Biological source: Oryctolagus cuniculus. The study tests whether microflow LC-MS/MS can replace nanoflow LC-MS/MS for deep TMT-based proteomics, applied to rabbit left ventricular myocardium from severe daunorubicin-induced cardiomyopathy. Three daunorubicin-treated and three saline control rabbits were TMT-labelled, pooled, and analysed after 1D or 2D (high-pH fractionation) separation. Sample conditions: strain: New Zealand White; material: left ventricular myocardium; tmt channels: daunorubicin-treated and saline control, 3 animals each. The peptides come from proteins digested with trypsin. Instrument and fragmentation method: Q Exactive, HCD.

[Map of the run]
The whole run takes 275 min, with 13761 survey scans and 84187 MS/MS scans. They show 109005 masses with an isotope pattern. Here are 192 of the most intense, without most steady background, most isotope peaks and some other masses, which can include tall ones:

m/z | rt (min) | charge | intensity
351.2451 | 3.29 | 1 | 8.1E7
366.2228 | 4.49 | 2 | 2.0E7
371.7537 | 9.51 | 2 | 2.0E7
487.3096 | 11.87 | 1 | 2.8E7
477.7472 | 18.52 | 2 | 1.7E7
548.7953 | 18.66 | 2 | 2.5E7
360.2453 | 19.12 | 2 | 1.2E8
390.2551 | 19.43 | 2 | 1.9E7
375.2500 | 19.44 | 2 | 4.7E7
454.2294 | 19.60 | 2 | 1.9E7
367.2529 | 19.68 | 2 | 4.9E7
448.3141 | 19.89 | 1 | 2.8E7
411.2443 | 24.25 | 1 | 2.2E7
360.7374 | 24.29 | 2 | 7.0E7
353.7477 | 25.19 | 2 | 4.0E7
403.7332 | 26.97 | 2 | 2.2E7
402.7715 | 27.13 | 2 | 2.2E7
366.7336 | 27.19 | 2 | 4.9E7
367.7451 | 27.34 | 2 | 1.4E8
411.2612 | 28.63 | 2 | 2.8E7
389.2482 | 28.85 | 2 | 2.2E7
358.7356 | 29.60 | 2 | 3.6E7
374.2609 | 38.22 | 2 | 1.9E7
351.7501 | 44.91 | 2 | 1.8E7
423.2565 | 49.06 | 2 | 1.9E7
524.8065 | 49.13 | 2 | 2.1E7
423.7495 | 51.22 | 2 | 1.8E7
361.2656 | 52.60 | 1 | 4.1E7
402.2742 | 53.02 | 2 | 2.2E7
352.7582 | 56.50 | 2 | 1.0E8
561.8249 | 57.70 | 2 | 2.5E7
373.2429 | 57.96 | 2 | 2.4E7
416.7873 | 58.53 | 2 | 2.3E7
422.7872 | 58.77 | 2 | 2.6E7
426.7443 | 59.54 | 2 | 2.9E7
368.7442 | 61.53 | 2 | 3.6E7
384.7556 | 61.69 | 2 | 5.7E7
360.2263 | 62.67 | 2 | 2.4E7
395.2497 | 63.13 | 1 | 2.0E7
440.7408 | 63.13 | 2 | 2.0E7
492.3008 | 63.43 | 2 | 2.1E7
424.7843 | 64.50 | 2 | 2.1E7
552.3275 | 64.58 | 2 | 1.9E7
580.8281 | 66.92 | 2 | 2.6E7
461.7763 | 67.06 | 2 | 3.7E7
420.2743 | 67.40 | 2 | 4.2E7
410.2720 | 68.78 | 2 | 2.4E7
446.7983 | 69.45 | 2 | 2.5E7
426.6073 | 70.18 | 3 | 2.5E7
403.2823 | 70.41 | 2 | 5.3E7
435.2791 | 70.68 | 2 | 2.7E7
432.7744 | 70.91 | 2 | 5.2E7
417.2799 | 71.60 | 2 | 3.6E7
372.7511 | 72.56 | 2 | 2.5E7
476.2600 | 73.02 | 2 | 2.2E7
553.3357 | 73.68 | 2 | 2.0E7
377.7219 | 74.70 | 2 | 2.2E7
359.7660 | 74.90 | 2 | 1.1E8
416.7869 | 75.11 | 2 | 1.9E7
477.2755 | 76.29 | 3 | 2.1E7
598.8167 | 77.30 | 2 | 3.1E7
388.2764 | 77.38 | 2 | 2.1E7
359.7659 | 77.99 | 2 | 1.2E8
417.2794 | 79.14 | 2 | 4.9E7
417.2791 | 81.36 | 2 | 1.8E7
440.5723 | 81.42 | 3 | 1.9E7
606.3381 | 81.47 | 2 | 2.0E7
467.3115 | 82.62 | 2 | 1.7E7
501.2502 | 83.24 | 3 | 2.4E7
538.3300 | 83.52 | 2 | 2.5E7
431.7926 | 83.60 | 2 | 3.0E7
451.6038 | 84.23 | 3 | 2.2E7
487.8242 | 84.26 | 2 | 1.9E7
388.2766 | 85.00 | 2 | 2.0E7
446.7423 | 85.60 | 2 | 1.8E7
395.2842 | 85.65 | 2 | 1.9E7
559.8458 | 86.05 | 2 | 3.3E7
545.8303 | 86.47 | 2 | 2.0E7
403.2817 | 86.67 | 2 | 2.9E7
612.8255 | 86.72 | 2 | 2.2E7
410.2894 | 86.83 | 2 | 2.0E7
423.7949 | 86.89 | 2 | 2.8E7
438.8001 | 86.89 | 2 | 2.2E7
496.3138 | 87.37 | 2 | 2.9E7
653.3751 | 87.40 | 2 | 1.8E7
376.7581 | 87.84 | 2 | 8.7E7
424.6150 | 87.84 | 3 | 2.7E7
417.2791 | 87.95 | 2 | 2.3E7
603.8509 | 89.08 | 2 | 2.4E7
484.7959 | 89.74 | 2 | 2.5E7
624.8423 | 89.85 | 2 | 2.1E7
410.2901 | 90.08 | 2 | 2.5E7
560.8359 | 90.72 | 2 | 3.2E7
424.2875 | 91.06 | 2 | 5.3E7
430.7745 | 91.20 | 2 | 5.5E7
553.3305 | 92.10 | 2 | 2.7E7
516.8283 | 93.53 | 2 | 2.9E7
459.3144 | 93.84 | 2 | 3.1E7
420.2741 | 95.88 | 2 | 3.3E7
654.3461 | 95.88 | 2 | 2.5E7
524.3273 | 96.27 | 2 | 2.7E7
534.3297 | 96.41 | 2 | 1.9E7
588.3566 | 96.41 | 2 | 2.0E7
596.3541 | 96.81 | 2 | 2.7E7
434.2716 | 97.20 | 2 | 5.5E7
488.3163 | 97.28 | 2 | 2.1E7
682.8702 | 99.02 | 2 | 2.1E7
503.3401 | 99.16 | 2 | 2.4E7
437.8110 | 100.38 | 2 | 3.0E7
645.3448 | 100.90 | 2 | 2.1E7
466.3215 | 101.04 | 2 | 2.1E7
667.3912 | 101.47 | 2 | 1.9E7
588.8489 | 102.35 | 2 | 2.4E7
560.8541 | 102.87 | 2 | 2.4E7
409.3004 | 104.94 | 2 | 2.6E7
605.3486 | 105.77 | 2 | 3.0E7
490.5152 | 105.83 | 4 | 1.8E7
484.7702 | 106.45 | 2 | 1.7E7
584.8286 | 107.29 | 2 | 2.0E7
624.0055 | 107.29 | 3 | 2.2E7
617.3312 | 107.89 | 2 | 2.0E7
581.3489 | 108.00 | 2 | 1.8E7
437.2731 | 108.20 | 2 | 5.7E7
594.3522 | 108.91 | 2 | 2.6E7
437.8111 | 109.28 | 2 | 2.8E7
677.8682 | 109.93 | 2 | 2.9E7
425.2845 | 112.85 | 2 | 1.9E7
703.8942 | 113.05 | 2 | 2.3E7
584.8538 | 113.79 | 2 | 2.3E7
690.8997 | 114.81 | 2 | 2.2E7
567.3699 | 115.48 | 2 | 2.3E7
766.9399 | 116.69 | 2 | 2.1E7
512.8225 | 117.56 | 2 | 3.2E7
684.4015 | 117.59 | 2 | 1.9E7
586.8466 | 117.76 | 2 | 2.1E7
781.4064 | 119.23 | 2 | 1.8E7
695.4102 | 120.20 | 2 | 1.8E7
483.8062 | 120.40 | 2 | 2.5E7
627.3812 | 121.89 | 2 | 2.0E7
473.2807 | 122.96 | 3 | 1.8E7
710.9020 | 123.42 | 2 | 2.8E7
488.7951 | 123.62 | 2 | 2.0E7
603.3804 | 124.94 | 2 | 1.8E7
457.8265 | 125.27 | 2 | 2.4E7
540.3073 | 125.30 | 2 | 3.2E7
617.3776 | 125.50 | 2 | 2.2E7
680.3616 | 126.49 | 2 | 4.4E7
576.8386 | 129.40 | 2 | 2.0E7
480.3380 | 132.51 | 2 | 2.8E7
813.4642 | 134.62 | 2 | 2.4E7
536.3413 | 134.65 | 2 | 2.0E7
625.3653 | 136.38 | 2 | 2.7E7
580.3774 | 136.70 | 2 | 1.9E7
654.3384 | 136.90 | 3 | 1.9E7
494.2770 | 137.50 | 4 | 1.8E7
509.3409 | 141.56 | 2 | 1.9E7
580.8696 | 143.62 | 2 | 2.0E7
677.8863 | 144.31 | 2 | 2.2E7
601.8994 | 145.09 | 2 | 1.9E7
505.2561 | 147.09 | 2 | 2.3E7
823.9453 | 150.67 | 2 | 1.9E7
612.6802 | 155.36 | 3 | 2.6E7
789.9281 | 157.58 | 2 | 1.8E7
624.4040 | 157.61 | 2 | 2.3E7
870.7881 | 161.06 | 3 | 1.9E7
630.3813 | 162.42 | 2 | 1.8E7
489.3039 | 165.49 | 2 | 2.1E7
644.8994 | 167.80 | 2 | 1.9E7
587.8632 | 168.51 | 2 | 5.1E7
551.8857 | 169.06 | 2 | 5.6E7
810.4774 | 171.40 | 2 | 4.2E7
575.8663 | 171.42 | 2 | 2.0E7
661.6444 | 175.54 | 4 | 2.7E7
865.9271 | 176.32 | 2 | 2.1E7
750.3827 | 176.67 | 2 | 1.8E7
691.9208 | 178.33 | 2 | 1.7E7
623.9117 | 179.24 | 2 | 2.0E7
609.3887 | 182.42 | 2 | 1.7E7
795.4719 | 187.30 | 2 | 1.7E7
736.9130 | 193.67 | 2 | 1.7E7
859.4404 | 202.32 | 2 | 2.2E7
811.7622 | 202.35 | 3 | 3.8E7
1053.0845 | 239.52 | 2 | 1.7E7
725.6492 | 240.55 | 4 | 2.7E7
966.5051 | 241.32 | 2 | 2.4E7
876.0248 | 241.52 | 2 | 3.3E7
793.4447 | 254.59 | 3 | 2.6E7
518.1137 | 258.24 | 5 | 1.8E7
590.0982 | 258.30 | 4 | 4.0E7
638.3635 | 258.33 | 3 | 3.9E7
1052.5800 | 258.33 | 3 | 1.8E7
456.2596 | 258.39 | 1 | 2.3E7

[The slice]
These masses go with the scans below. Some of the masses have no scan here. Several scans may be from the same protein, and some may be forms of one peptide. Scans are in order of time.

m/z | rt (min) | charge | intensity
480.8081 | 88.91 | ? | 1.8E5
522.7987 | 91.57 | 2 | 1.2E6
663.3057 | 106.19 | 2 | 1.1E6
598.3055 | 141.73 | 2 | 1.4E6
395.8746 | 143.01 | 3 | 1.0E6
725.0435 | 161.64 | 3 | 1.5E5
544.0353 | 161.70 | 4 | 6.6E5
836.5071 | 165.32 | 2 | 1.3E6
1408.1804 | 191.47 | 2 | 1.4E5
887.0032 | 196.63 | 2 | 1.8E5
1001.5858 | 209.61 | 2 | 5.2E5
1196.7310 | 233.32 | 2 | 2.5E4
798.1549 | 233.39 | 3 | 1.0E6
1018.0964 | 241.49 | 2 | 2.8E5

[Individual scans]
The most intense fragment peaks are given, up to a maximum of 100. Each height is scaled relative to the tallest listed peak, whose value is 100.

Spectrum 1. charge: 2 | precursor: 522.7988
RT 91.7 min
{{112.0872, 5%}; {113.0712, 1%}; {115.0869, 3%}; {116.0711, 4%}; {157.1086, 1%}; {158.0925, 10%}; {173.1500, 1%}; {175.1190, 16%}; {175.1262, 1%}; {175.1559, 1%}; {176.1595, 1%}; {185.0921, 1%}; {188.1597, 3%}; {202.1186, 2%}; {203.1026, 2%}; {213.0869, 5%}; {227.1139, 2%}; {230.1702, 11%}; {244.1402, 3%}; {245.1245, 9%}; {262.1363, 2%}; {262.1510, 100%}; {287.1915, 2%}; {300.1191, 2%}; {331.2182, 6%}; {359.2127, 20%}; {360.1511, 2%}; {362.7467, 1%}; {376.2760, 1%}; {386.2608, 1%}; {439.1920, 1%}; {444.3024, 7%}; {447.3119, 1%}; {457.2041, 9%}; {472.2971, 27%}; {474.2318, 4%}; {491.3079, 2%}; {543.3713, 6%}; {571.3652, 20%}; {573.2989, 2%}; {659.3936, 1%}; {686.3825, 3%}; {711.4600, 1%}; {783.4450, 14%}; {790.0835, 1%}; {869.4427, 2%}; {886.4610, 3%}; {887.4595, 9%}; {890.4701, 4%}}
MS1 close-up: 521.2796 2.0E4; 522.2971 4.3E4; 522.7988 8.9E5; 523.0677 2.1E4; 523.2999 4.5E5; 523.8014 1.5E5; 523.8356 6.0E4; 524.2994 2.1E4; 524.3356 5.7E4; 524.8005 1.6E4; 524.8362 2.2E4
Best candidate: (tmt)-ELVPDSR, probability 0.98
Peak identities: Imm-R-NH3 = 112.0872, y1-H2O = 157.1086, y1-NH3 = 158.0925, y1 = 175.1190, internal PD-CO = 185.0921, internal PD = 213.0869, whole tag = 230.1702, y2-H2O = 244.1402, y2-NH3 = 245.1245, y2 = 262.1510, internal PDS = 300.1191, a1 = 331.2182, b1 = 359.2127, y3-NH3 = 360.1511, a2 = 444.3024, y4-NH3 = 457.2041, b2 = 472.2971, y4 = 474.2318, a3 = 543.3713, b3 = 571.3652, y5 = 573.2989, y6 = 686.3825, b5 = 783.4450

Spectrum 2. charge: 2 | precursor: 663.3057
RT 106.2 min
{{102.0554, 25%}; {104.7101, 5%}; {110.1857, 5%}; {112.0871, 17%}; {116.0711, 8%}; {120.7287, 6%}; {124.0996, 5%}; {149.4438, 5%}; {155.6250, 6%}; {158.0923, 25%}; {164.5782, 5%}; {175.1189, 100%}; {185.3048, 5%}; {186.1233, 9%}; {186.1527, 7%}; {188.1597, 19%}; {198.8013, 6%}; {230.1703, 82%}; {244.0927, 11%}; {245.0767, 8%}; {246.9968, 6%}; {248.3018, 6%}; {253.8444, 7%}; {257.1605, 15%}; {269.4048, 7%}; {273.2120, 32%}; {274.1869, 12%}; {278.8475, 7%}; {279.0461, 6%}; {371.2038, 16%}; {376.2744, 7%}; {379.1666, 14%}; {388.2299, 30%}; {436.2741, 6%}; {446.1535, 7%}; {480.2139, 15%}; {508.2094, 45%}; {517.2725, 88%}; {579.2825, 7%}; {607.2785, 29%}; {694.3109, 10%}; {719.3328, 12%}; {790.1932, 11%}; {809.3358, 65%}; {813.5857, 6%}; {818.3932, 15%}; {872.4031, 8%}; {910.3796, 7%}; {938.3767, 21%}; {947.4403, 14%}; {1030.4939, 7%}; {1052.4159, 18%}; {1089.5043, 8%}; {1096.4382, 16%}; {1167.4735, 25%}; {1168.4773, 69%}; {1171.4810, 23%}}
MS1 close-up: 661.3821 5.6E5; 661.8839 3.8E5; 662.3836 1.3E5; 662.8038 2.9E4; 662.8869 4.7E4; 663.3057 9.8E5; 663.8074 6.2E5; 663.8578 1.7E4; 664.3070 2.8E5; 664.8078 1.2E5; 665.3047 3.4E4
Best candidate: (tmt)-C(mmts)EVSDENVR, probability 0.99
Peak identities: Imm-E = 102.0554, Imm-R-NH3 = 112.0871, y1-NH3 = 158.0923, y1 = 175.1189, whole tag = 230.1703, internal EN = 244.0927, internal DE = 245.0767, y2-NH3 = 257.1605, y2 = 274.1869, y3-NH3 = 371.2038, b1 = 379.1666, y3 = 388.2299, internal SDEN = 446.1535, a2 = 480.2139, b2 = 508.2094, y4 = 517.2725, a3 = 579.2825, b3 = 607.2785, b4 = 694.3109, y6 = 719.3328, b5 = 809.3358, y7 = 818.3932, a6 = 910.3796, b6 = 938.3767, y8 = 947.4403, b7 = 1052.4159

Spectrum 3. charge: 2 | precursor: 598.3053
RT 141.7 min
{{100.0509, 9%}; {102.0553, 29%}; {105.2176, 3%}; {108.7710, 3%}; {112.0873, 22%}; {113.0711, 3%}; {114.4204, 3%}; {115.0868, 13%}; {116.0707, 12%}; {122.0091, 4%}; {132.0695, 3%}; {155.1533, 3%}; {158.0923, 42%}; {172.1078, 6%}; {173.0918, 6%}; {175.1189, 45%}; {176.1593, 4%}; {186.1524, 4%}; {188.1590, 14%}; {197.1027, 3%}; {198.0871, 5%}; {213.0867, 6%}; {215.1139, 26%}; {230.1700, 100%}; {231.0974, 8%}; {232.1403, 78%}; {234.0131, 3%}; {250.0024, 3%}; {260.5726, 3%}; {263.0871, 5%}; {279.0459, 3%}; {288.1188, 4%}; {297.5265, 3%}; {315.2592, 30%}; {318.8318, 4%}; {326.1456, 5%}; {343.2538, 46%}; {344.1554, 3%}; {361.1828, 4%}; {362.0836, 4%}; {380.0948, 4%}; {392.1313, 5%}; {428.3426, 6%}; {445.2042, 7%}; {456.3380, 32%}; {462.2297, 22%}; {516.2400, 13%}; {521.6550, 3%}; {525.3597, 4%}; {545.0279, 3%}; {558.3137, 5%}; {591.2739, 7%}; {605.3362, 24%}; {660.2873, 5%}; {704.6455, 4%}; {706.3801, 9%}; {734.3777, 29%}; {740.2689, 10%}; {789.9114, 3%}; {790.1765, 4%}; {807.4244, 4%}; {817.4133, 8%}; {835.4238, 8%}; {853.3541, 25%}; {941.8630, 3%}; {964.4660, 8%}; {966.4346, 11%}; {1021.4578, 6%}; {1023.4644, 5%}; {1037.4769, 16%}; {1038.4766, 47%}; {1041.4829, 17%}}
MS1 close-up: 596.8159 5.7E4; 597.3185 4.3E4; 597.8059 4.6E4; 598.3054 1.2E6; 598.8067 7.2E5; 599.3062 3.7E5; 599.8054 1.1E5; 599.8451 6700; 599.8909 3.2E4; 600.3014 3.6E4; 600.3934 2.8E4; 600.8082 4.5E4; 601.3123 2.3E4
Best candidate: (tmt)-LLC(mmts)ETEGR, probability 0.99
Peak identities: Imm-E = 102.0553, Imm-R-NH3 = 112.0873, y1-NH3 = 158.0923, y1 = 175.1189, internal ET-H2O = 213.0867, y2-NH3 = 215.1139, whole tag = 230.1700, internal ET = 231.0974, y2 = 232.1403, internal LC(mmts) = 263.0871, internal C(mmts)E = 279.0459, internal TEG = 288.1188, a1 = 315.2592, b1 = 343.2538, y3-NH3 = 344.1554, y3 = 361.1828, internal C(mmts)ET-H2O = 362.0836, internal C(mmts)ET = 380.0948, internal LC(mmts)E = 392.1313, a2 = 428.3426, y4-NH3 = 445.2042, b2 = 456.3380, y4 = 462.2297, y5 = 591.2739, b3 = 605.3362, a4 = 706.3801, b4 = 734.3777, y6 = 740.2689, a5 = 807.4244, b5-H2O = 817.4133, b5 = 835.4238, y7 = 853.3541, b6 = 964.4660

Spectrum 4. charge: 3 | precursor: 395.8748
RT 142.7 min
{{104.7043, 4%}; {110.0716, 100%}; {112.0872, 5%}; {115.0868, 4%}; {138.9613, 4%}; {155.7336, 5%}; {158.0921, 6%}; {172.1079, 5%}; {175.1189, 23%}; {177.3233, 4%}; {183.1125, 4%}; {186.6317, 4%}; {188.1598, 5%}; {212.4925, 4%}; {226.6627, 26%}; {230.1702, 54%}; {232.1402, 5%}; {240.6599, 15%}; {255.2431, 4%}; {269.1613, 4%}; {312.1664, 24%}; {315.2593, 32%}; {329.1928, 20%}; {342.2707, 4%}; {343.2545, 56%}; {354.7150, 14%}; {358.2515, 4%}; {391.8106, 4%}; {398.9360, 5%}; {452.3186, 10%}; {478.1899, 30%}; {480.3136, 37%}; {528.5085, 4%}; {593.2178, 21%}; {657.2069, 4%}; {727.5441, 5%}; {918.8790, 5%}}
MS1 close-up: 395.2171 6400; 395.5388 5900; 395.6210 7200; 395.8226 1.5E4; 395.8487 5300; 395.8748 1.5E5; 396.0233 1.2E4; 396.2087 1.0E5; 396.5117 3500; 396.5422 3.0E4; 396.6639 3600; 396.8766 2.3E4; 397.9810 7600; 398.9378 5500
Best candidate: (tmt)-IHLDC(mmts)PGR, probability 0.99
Peak identities: Imm-H = 110.0716, Imm-R-NH3 = 112.0872, y1-NH3 = 158.0921, y1 = 175.1189, whole tag = 230.1702, y2 = 232.1402, b2++ = 240.6599, y3-NH3 = 312.1664, a1 = 315.2593, y3 = 329.1928, b1 = 343.2545, b4++ = 354.7150, a2 = 452.3186, y4 = 478.1899, b2 = 480.3136, y5 = 593.2178

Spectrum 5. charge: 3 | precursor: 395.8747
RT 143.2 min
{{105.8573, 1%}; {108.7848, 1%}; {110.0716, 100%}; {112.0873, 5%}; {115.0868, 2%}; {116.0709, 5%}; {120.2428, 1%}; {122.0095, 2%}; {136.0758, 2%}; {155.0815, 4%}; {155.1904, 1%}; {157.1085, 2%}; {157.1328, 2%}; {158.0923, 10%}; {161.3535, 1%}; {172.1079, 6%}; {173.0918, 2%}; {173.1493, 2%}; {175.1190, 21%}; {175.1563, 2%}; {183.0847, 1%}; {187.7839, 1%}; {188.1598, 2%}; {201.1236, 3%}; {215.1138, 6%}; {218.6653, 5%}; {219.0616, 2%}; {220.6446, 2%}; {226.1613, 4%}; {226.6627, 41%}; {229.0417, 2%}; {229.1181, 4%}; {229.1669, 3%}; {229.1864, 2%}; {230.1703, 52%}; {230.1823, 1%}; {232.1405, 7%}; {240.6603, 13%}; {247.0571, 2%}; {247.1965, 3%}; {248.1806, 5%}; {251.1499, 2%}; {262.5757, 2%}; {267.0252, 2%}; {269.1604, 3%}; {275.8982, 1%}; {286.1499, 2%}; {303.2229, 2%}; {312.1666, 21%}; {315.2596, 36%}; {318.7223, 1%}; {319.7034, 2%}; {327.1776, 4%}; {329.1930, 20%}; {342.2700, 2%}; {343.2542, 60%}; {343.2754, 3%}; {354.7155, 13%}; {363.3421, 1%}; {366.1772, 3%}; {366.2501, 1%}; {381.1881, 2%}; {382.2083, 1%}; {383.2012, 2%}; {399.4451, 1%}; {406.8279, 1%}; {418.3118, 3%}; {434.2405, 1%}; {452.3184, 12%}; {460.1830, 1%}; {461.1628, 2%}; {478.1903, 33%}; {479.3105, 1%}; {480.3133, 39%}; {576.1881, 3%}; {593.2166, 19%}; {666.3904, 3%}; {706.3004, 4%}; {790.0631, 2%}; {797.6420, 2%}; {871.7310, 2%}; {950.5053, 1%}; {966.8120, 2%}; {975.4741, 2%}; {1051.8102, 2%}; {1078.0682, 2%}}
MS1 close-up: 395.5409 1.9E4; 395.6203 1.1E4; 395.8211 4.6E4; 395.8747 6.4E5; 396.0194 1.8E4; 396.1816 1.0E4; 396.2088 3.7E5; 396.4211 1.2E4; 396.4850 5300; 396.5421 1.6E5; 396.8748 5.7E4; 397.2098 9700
The same precursor as scan 4 and at about the same time. Recurring here: scan 4's b2, b2++, b4++, y1, y2, y3, y4 and y5.
Best candidate: (tmt)-IHLDC(mmts)PGR, probability 0.99
Peak identities: Imm-H = 110.0716, Imm-R-NH3 = 112.0873, internal PG = 155.0815, y1-H2O = 157.1085, y1-NH3 = 158.0923, y1 = 175.1190, internal LD-CO = 201.1236, y2-NH3 = 215.1138, internal C(mmts)P-CO = 219.0616, internal LD = 229.1181, whole tag = 230.1703, y2 = 232.1405, b2++ = 240.6603, internal C(mmts)P = 247.0571, internal HL = 251.1499, y3-NH3 = 312.1666, a1 = 315.2596, y3 = 329.1930, b1 = 343.2542, b4++ = 354.7155, internal HLD = 366.1772, a2 = 452.3184, y4-H2O = 460.1830, y4-NH3 = 461.1628, y4 = 478.1903, b2 = 480.3133, y5-NH3 = 576.1881, y5 = 593.2166, y6 = 706.3004

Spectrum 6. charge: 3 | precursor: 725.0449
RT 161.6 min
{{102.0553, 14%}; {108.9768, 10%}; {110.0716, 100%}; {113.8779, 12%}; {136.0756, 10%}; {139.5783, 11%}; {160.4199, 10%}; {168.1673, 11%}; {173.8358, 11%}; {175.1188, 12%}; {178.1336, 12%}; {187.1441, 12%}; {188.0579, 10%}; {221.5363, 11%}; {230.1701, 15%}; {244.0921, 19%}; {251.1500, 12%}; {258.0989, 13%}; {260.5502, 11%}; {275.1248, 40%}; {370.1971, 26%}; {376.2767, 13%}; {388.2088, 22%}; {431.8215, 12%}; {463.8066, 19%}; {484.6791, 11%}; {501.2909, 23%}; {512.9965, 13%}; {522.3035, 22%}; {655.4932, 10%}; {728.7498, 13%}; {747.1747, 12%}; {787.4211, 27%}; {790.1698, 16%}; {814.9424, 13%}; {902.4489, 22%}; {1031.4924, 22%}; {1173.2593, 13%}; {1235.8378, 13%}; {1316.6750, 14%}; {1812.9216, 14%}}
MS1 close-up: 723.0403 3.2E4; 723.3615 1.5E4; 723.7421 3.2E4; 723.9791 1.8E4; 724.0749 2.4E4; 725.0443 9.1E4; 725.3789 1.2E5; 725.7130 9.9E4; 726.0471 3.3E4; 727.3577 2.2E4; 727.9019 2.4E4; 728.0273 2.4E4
Best candidate: HHLIINEATLEDAGHYALR, probability 0.99
Peak identities: Imm-E = 102.0553, Imm-H = 110.0716, Imm-Y = 136.0756, y1 = 175.1188, internal NE = 244.0921, b4++ = 251.1500, b2 = 275.1248, b3-H2O = 370.1971, b3 = 388.2088, b4 = 501.2909, y4 = 522.3035, y7 = 787.4211, y8 = 902.4489, y9 = 1031.4924

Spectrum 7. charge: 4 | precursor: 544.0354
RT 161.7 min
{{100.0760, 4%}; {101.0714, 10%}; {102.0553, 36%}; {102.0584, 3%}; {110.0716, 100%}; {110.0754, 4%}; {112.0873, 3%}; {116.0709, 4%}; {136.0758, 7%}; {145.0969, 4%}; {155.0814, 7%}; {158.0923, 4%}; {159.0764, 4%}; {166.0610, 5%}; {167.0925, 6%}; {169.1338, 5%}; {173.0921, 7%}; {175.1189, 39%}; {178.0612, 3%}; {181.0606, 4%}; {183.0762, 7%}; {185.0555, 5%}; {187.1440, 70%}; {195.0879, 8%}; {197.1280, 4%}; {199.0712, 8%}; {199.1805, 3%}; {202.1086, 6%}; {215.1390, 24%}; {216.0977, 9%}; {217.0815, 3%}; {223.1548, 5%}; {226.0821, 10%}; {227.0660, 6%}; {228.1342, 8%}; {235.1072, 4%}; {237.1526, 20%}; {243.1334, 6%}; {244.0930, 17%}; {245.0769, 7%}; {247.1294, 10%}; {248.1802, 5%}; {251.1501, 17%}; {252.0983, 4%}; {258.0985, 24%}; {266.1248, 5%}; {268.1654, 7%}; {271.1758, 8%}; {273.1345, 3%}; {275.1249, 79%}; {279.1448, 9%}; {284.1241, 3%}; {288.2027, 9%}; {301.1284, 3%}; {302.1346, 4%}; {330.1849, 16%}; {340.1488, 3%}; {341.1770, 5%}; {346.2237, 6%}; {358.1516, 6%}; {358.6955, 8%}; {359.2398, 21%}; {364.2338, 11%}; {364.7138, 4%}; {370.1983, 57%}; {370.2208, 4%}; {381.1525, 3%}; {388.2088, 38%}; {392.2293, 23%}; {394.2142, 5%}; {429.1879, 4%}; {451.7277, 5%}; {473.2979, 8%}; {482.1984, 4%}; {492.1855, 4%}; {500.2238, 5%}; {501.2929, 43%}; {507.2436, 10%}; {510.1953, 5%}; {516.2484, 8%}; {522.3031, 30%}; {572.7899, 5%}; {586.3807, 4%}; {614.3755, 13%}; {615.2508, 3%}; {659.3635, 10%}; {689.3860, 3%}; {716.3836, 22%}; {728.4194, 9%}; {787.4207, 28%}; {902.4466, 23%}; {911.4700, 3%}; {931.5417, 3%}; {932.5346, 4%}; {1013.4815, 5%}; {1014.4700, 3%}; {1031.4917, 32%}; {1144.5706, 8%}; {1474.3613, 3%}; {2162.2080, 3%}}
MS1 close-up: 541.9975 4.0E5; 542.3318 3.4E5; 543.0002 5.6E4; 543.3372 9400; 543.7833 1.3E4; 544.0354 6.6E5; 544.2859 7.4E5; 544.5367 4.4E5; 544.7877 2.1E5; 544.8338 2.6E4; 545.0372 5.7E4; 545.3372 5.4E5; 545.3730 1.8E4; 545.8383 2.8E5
Same neutral mass as scan 6, at another charge and at about the same time. Recurring here: that scan's b3, b4, b4++, y1, y4, y7, y8 and y9.
Best candidate: HHLIINEATLEDAGHYALR, probability 0.99
Peak identities: Imm-E = 102.0553, Imm-H = 110.0716, Imm-R-NH3 = 112.0873, Imm-Y = 136.0758, internal AT-CO = 145.0969, internal AT-H2O = 155.0814, y1-NH3 = 158.0923, internal GH-CO = 167.0925, internal AT = 173.0921, y1 = 175.1189, internal TL-CO = 187.1440, internal GH = 195.0879, internal TL-H2O = 197.1280, internal TL = 215.1390, internal NE-CO = 216.0977, internal ED-CO = 217.0815, internal NE-H2O = 226.0821, internal ED-H2O = 227.0660, internal IN = 228.1342, internal YA = 235.1072, internal LE = 243.1334, internal NE = 244.0930, internal ED = 245.0769, a2 = 247.1294, b4++ = 251.1501, internal AGH = 266.1248, y2-NH3 = 271.1758, internal HY-CO = 273.1345, b2 = 275.1249, internal EAT-H2O = 284.1241, y2 = 288.2027, internal HY = 301.1284, internal EAT = 302.1346, y5++ = 330.1849, internal GHY = 358.1516, y6++ = 358.6955, y3 = 359.2398, internal HLI = 364.2338, b6++ = 364.7138, b3-H2O = 370.1983, internal DAGH = 381.1525, b3 = 388.2088, y7++ = 394.2142, internal AGHY = 429.1879, y8++ = 451.7277, a4 = 473.2979, b4 = 501.2929, y9-H2O++ = 507.2436, y9++ = 516.2484, y4 = 522.3031, y10++ = 572.7899, a5 = 586.3807, b5 = 614.3755, y5 = 659.3635, y6 = 716.3836, b6 = 728.4194, y7 = 787.4207, y8 = 902.4466, b8-NH3 = 911.4700, y9-H2O = 1013.4815, y9-NH3 = 1014.4700, y9 = 1031.4917, y10 = 1144.5706

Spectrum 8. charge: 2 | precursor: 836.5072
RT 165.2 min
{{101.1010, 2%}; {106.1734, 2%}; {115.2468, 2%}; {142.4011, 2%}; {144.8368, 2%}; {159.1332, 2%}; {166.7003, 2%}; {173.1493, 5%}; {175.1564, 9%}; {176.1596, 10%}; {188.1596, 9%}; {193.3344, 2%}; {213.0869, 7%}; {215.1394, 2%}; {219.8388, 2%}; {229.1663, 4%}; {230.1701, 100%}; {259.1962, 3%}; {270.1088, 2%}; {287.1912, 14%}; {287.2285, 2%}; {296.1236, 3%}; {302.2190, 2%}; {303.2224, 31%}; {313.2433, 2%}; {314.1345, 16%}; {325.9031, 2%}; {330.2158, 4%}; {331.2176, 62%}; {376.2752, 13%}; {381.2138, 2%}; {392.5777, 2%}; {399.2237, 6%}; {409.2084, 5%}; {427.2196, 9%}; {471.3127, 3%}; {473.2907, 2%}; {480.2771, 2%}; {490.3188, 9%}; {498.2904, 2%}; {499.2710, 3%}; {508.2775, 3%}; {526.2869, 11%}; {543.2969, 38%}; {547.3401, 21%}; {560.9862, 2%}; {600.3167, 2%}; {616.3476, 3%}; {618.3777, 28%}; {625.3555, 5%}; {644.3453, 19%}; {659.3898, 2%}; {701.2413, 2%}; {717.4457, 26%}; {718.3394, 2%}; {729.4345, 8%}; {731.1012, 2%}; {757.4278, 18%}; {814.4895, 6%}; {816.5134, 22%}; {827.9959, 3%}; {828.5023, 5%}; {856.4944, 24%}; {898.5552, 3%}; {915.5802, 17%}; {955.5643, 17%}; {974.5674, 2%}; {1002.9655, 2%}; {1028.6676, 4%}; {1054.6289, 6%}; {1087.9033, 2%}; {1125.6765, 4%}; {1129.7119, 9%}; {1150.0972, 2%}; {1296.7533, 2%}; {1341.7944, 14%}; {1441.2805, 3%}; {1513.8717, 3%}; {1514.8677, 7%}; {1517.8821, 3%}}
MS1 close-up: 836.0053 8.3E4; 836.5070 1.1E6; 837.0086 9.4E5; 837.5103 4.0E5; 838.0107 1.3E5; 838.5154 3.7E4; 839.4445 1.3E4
Best candidate: (tmt)-TPDTIVVVAGNK(tmt), probability 0.99
Peak identities: internal PD = 213.0869, internal TI = 215.1394, whole tag = 230.1701, internal PDT-H2O = 296.1236, a1 = 303.2224, internal PDT = 314.1345, b1 = 331.2176, y1 = 376.2752, internal PDTI = 427.2196, y2-NH3 = 473.2907, y2 = 490.3188, internal PDTIV = 526.2869, b3 = 543.2969, y3 = 547.3401, a4 = 616.3476, y4 = 618.3777, internal PDTIVV = 625.3555, b4 = 644.3453, y5 = 717.4457, a5 = 729.4345, b5 = 757.4278, y6 = 816.5134, p-NH3++ = 827.9959, a6 = 828.5023, b6 = 856.4944, y7-NH3 = 898.5552, y7 = 915.5802, b7 = 955.5643, y8 = 1028.6676, b8 = 1054.6289, b9 = 1125.6765, y9 = 1129.7119, y11 = 1341.7944

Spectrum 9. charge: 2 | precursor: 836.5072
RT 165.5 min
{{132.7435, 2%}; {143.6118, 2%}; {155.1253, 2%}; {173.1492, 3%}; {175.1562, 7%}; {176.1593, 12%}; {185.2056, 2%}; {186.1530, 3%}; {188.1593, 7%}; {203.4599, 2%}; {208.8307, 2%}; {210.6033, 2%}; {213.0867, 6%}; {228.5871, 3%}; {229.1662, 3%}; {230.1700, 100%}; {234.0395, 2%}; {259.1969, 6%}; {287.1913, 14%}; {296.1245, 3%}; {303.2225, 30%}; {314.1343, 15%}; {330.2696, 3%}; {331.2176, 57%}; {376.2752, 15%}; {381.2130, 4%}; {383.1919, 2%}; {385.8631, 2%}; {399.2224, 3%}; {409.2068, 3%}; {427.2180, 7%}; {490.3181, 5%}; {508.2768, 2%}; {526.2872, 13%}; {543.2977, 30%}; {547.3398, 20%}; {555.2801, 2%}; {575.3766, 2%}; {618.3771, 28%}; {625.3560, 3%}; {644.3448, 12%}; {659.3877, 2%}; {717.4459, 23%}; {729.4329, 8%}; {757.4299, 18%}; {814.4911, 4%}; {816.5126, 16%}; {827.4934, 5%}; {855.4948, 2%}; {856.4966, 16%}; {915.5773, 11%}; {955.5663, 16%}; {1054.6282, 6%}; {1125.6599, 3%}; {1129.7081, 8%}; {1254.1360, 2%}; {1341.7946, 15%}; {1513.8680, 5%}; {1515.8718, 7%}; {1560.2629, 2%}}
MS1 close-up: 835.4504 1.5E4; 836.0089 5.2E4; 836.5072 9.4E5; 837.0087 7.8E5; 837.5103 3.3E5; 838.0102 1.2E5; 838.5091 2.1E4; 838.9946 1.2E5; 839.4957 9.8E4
The same precursor as scan 8 and at about the same time. The peaks in common include scan 8's y2, y3, y4, y5, y6, y7, y9 and y11.
Best candidate: (tmt)-TPDTIVVVAGNK(tmt), probability 0.99
Peak identities: internal PD = 213.0867, whole tag = 230.1700, internal PDT-H2O = 296.1245, a1 = 303.2225, internal PDT = 314.1343, b1 = 331.2176, y1 = 376.2752, internal PDTI = 427.2180, y2 = 490.3181, internal PDTIV = 526.2872, b3 = 543.2977, y3 = 547.3398, y4 = 618.3771, internal PDTIVV = 625.3560, b4 = 644.3448, y5 = 717.4459, a5 = 729.4329, b5 = 757.4299, y6 = 816.5126, p-H2O++ = 827.4934, b6 = 856.4966, y7 = 915.5773, b7 = 955.5663, b8 = 1054.6282, y9 = 1129.7081, y11 = 1341.7946

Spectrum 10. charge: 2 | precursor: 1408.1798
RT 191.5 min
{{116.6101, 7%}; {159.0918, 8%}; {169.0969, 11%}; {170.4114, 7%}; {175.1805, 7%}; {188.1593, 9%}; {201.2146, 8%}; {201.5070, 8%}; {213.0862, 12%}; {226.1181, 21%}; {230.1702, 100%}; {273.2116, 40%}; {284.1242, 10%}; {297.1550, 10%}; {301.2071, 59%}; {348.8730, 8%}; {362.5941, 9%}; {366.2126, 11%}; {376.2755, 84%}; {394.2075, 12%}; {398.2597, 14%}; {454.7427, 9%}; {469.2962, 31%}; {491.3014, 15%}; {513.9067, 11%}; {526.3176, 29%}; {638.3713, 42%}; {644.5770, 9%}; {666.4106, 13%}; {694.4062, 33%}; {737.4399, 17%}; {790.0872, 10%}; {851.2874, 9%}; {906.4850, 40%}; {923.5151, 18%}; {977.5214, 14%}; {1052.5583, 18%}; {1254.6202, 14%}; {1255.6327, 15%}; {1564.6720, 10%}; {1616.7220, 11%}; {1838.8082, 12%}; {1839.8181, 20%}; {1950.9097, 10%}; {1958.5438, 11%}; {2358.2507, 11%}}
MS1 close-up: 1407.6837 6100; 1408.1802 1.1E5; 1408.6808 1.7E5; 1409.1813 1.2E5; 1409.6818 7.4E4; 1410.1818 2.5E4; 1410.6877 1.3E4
Best candidate: (tmt)-APAGPAPDAPEDAGDSDEWVFDK(tmt), probability 0.99
Peak identities: Imm-W = 159.0918, internal PA = 169.0969, internal PD = 213.0862, internal PAG = 226.1181, whole tag = 230.1702, a1 = 273.2116, internal APD = 284.1242, internal AGPA = 297.1550, b1 = 301.2071, y1 = 376.2755, internal PAGPA = 394.2075, b2 = 398.2597, b3 = 469.2962, y2 = 491.3014, b4 = 526.3176, y3 = 638.3713, a6 = 666.4106, b6 = 694.4062, y4 = 737.4399, b8 = 906.4850, y5 = 923.5151, b9 = 977.5214, y6 = 1052.5583, y8 = 1254.6202, y8 iso1 = 1255.6327, y14 = 1838.8082, y14 iso1 = 1839.8181

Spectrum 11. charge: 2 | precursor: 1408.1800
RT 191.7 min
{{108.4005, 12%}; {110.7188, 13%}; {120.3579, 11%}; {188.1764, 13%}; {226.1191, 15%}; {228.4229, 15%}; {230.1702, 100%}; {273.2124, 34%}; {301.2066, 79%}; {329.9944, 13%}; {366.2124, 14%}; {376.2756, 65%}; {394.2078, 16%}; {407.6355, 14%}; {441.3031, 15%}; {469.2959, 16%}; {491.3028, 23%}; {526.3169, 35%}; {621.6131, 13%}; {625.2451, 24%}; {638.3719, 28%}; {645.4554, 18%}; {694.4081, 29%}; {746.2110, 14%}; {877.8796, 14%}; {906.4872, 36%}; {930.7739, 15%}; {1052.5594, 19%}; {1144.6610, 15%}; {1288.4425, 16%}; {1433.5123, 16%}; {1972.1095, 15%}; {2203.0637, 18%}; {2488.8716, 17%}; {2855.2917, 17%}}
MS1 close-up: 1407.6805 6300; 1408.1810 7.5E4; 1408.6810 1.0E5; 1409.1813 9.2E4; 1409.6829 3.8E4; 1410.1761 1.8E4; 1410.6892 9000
Same precursor as scan 10 and at about the same time. The peaks in common include scan 10's b3, b4, b6, b8, y1, y2, y3 and y6.
Best candidate: (tmt)-APAGPAPDAPEDAGDSDEWVFDK(tmt), probability 0.90
Peak identities: internal PAG = 226.1191, whole tag = 230.1702, a1 = 273.2124, b1 = 301.2066, y1 = 376.2756, internal PAGPA = 394.2078, a3 = 441.3031, b3 = 469.2959, y2 = 491.3028, b4 = 526.3169, internal PDAPED = 625.2451, y3 = 638.3719, b6 = 694.4081, b8 = 906.4872, y6 = 1052.5594

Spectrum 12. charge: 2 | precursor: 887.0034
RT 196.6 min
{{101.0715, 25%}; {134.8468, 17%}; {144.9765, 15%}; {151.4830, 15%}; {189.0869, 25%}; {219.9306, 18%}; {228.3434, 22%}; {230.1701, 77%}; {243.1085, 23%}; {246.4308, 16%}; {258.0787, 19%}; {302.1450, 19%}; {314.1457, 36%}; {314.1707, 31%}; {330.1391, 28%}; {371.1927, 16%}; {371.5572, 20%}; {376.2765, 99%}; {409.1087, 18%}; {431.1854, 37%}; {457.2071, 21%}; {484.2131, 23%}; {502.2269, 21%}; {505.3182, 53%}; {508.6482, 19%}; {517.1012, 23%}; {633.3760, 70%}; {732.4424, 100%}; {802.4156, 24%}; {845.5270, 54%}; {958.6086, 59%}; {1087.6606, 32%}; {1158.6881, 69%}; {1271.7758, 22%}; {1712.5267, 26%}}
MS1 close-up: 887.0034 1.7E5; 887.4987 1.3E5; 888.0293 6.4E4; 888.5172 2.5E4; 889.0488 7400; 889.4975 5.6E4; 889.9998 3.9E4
Best candidate: TSGGQALAELIVQEK(tmt), probability 0.99
Peak identities: Imm-Q = 101.0715, b2 = 189.0869, whole tag = 230.1701, internal GGQ = 243.1085, internal GGQA = 314.1457, internal LAE = 314.1707, internal SGGQ = 330.1391, y1 = 376.2765, b5 = 431.1854, b6-H2O = 484.2131, b6 = 502.2269, y2 = 505.3182, y3 = 633.3760, y4 = 732.4424, y5 = 845.5270, y6 = 958.6086, y7 = 1087.6606, y8 = 1158.6881, y9 = 1271.7758

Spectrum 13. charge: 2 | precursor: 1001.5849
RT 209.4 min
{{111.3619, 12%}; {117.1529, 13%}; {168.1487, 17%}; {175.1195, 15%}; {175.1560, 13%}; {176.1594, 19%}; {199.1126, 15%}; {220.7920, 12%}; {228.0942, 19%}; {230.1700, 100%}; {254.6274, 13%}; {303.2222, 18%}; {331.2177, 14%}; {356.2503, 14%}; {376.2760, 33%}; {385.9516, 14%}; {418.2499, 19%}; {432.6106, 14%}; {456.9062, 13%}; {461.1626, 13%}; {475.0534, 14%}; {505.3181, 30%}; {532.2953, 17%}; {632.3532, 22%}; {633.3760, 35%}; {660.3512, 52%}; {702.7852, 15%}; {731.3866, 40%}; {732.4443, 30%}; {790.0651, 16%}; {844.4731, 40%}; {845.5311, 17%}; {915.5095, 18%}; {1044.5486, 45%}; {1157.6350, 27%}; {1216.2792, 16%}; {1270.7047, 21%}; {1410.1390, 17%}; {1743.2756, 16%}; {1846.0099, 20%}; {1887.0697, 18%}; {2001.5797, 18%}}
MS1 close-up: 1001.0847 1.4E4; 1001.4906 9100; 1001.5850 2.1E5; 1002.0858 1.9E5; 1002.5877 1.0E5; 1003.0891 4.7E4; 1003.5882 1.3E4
Relative to scan 12, this peptide measures about 229.16 Da heavier. Recurring here: scan 12's y1, y2, y3, y4 and y5. Moved by the same mass: that scan's b2 to 418.2499, b5 to 660.3512, b6 to 731.3866.
Best candidate: (tmt)-TSGGQALAELIVQEK(tmt), probability 0.99
Peak identities: whole tag = 230.1700, a1 = 303.2222, b1 = 331.2177, y1 = 376.2760, b2 = 418.2499, y2 = 505.3181, b4 = 532.2953, a5 = 632.3532, y3 = 633.3760, b5 = 660.3512, b6 = 731.3866, y4 = 732.4443, b7 = 844.4731, y5 = 845.5311, b8 = 915.5095, b9 = 1044.5486, b10 = 1157.6350

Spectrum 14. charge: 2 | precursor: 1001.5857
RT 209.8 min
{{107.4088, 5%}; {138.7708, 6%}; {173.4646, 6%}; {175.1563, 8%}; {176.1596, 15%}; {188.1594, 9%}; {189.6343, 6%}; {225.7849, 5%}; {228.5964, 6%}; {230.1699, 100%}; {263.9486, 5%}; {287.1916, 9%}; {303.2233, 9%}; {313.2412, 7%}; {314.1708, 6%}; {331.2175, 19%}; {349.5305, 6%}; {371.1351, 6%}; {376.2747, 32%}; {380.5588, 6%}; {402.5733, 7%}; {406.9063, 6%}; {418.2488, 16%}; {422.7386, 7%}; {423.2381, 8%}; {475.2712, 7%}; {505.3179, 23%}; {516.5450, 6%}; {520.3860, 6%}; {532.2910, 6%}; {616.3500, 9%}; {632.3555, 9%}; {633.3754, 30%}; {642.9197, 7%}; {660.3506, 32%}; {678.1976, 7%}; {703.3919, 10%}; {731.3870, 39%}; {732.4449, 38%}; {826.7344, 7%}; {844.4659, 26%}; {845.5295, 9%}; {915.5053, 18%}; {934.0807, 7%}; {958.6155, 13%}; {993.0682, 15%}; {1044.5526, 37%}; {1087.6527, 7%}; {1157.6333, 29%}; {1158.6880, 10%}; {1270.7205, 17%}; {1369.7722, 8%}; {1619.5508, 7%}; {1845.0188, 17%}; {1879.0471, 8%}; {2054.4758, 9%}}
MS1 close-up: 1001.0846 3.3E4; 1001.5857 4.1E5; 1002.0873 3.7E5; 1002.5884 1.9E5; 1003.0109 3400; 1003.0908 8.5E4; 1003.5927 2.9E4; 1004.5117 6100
The same precursor as scan 13 and at about the same time. Recurring here: that scan's b8, b9, b10, y1, y2, y3, y4 and y5.
Best candidate: (tmt)-TSGGQALAELIVQEK(tmt), probability 0.99
Peak identities: whole tag = 230.1699, a1 = 303.2233, internal LAE = 314.1708, b1 = 331.2175, y1 = 376.2747, b2 = 418.2488, b3 = 475.2712, y2 = 505.3179, b4 = 532.2910, y3-NH3 = 616.3500, a5 = 632.3555, y3 = 633.3754, b5 = 660.3506, a6 = 703.3919, b6 = 731.3870, y4 = 732.4449, b7 = 844.4659, y5 = 845.5295, b8 = 915.5053, y6 = 958.6155, p-NH3++ = 993.0682, b9 = 1044.5526, y7 = 1087.6527, b10 = 1157.6333, y8 = 1158.6880, b11 = 1270.7205, b12 = 1369.7722

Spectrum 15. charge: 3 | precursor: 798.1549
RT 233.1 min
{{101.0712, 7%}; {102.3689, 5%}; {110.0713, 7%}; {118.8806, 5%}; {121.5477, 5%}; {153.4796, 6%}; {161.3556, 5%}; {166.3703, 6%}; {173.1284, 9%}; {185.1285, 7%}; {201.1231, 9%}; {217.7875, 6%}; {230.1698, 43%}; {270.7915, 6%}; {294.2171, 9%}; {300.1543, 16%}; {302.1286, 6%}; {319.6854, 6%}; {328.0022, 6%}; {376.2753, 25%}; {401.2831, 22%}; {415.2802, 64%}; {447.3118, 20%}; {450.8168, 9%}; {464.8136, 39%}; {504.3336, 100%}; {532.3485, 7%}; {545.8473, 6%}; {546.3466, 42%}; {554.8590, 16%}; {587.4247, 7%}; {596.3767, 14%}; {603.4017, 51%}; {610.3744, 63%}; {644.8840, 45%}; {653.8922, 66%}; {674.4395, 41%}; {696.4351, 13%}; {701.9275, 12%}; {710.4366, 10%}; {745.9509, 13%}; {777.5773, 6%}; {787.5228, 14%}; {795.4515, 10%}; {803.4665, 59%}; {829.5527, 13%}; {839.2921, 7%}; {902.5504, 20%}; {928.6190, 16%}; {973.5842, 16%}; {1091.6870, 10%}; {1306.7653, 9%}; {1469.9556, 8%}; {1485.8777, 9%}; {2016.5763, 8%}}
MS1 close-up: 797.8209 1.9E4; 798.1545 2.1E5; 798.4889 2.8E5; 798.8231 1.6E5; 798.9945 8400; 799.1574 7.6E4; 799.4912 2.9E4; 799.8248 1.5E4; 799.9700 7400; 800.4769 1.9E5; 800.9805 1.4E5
Best candidate: (tmt)-K(tmt)LEVYQSIADLAVGAK(tmt), probability 0.99
Peak identities: Imm-Q = 101.0712, internal SI-CO = 173.1284, internal IA = 185.1285, internal SI = 201.1231, whole tag = 230.1698, b1++ = 294.2171, internal IAD = 300.1543, y1 = 376.2753, b3++ = 415.2802, y2 = 447.3118, b4++ = 464.8136, y3 = 504.3336, b5++ = 546.3466, b1 = 587.4247, y4 = 603.4017, b6++ = 610.3744, b7-H2O++ = 644.8840, b7++ = 653.8922, y5 = 674.4395, b8++ = 710.4366, b9++ = 745.9509, y6 = 787.5228, b10++ = 803.4665, b3 = 829.5527, y7 = 902.5504, b4 = 928.6190, y8 = 973.5842, b5 = 1091.6870, b7 = 1306.7653

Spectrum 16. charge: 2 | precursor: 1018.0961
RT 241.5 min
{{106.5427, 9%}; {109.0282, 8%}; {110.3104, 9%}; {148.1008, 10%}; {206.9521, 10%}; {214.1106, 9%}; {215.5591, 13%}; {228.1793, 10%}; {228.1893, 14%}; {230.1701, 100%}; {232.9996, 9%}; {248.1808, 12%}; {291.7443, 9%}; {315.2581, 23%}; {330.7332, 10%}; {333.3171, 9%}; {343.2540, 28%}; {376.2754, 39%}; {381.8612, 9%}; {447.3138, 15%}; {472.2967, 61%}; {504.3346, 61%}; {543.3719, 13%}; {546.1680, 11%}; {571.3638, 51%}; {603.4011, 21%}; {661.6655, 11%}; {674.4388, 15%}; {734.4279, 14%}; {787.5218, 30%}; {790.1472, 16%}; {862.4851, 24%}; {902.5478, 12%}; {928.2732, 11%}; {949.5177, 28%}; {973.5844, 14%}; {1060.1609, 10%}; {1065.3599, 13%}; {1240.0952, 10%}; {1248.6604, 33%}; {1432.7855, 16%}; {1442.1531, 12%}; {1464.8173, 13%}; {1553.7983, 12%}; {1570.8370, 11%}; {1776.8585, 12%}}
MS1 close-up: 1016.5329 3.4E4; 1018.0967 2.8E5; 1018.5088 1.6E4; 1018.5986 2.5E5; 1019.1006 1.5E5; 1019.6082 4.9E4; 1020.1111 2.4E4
Compared with scan 15, the neutral mass is about 357.27 Da lighter. The peaks in common include that scan's y1, y2, y3, y4, y5, y6, y7 and y8. Moved by the same mass: that scan's b3 to 472.2967 (b2 here), b4 to 571.3638 (b3 here), b5 to 734.4279 (b4 here), b7 to 949.5177 (b6 here).
Best candidate: (tmt)-LEVYQSIADLAVGAK(tmt), probability 0.99
Peak identities: whole tag = 230.1701, a1 = 315.2581, b1 = 343.2540, y1 = 376.2754, y2 = 447.3138, b2 = 472.2967, y3 = 504.3346, a3 = 543.3719, b3 = 571.3638, y4 = 603.4011, y5 = 674.4388, b4 = 734.4279, y6 = 787.5218, b5 = 862.4851, y7 = 902.5478, b6 = 949.5177, y8 = 973.5844, b9 = 1248.6604, b11 = 1432.7855, y12 = 1464.8173

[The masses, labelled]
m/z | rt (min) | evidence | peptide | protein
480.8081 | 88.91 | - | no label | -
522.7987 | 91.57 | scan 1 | (tmt)-ELVPDSR | MYBPC3
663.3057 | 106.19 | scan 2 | (tmt)-C(mmts)EVSDENVR | MYBPC3
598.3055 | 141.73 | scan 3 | (tmt)-LLC(mmts)ETEGR | MYBPC3
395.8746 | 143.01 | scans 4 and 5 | (tmt)-IHLDC(mmts)PGR | MYBPC3
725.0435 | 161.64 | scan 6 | HHLIINEATLEDAGHYALR | MYBPC3
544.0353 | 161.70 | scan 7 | HHLIINEATLEDAGHYALR | MYBPC3
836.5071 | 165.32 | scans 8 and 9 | (tmt)-TPDTIVVVAGNK(tmt) | MYBPC3
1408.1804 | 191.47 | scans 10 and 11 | (tmt)-APAGPAPDAPEDAGDSDEWVFDK(tmt) | MYBPC3
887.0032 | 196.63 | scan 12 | TSGGQALAELIVQEK(tmt) | MYBPC3
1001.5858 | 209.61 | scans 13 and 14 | (tmt)-TSGGQALAELIVQEK(tmt) | MYBPC3
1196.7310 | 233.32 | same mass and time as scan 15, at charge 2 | (tmt)-K(tmt)LEVYQSIADLAVGAK(tmt) | MYBPC3
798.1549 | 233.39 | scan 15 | (tmt)-K(tmt)LEVYQSIADLAVGAK(tmt) | MYBPC3
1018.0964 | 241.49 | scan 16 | (tmt)-LEVYQSIADLAVGAK(tmt) | MYBPC3

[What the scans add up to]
- Scans 1, 2, 3, 4, 5, 6, 7, 8, 9, 10, 11, 12, 13, 14, 15 and 16: 10 peptides of Myosin-binding protein C, cardiac-type (MYBPC3, A0A5F9C885). These scans cover residues 511-560, 567-575, 584-590, 624-643, 670-692 and 694-701 of its 1250 residues.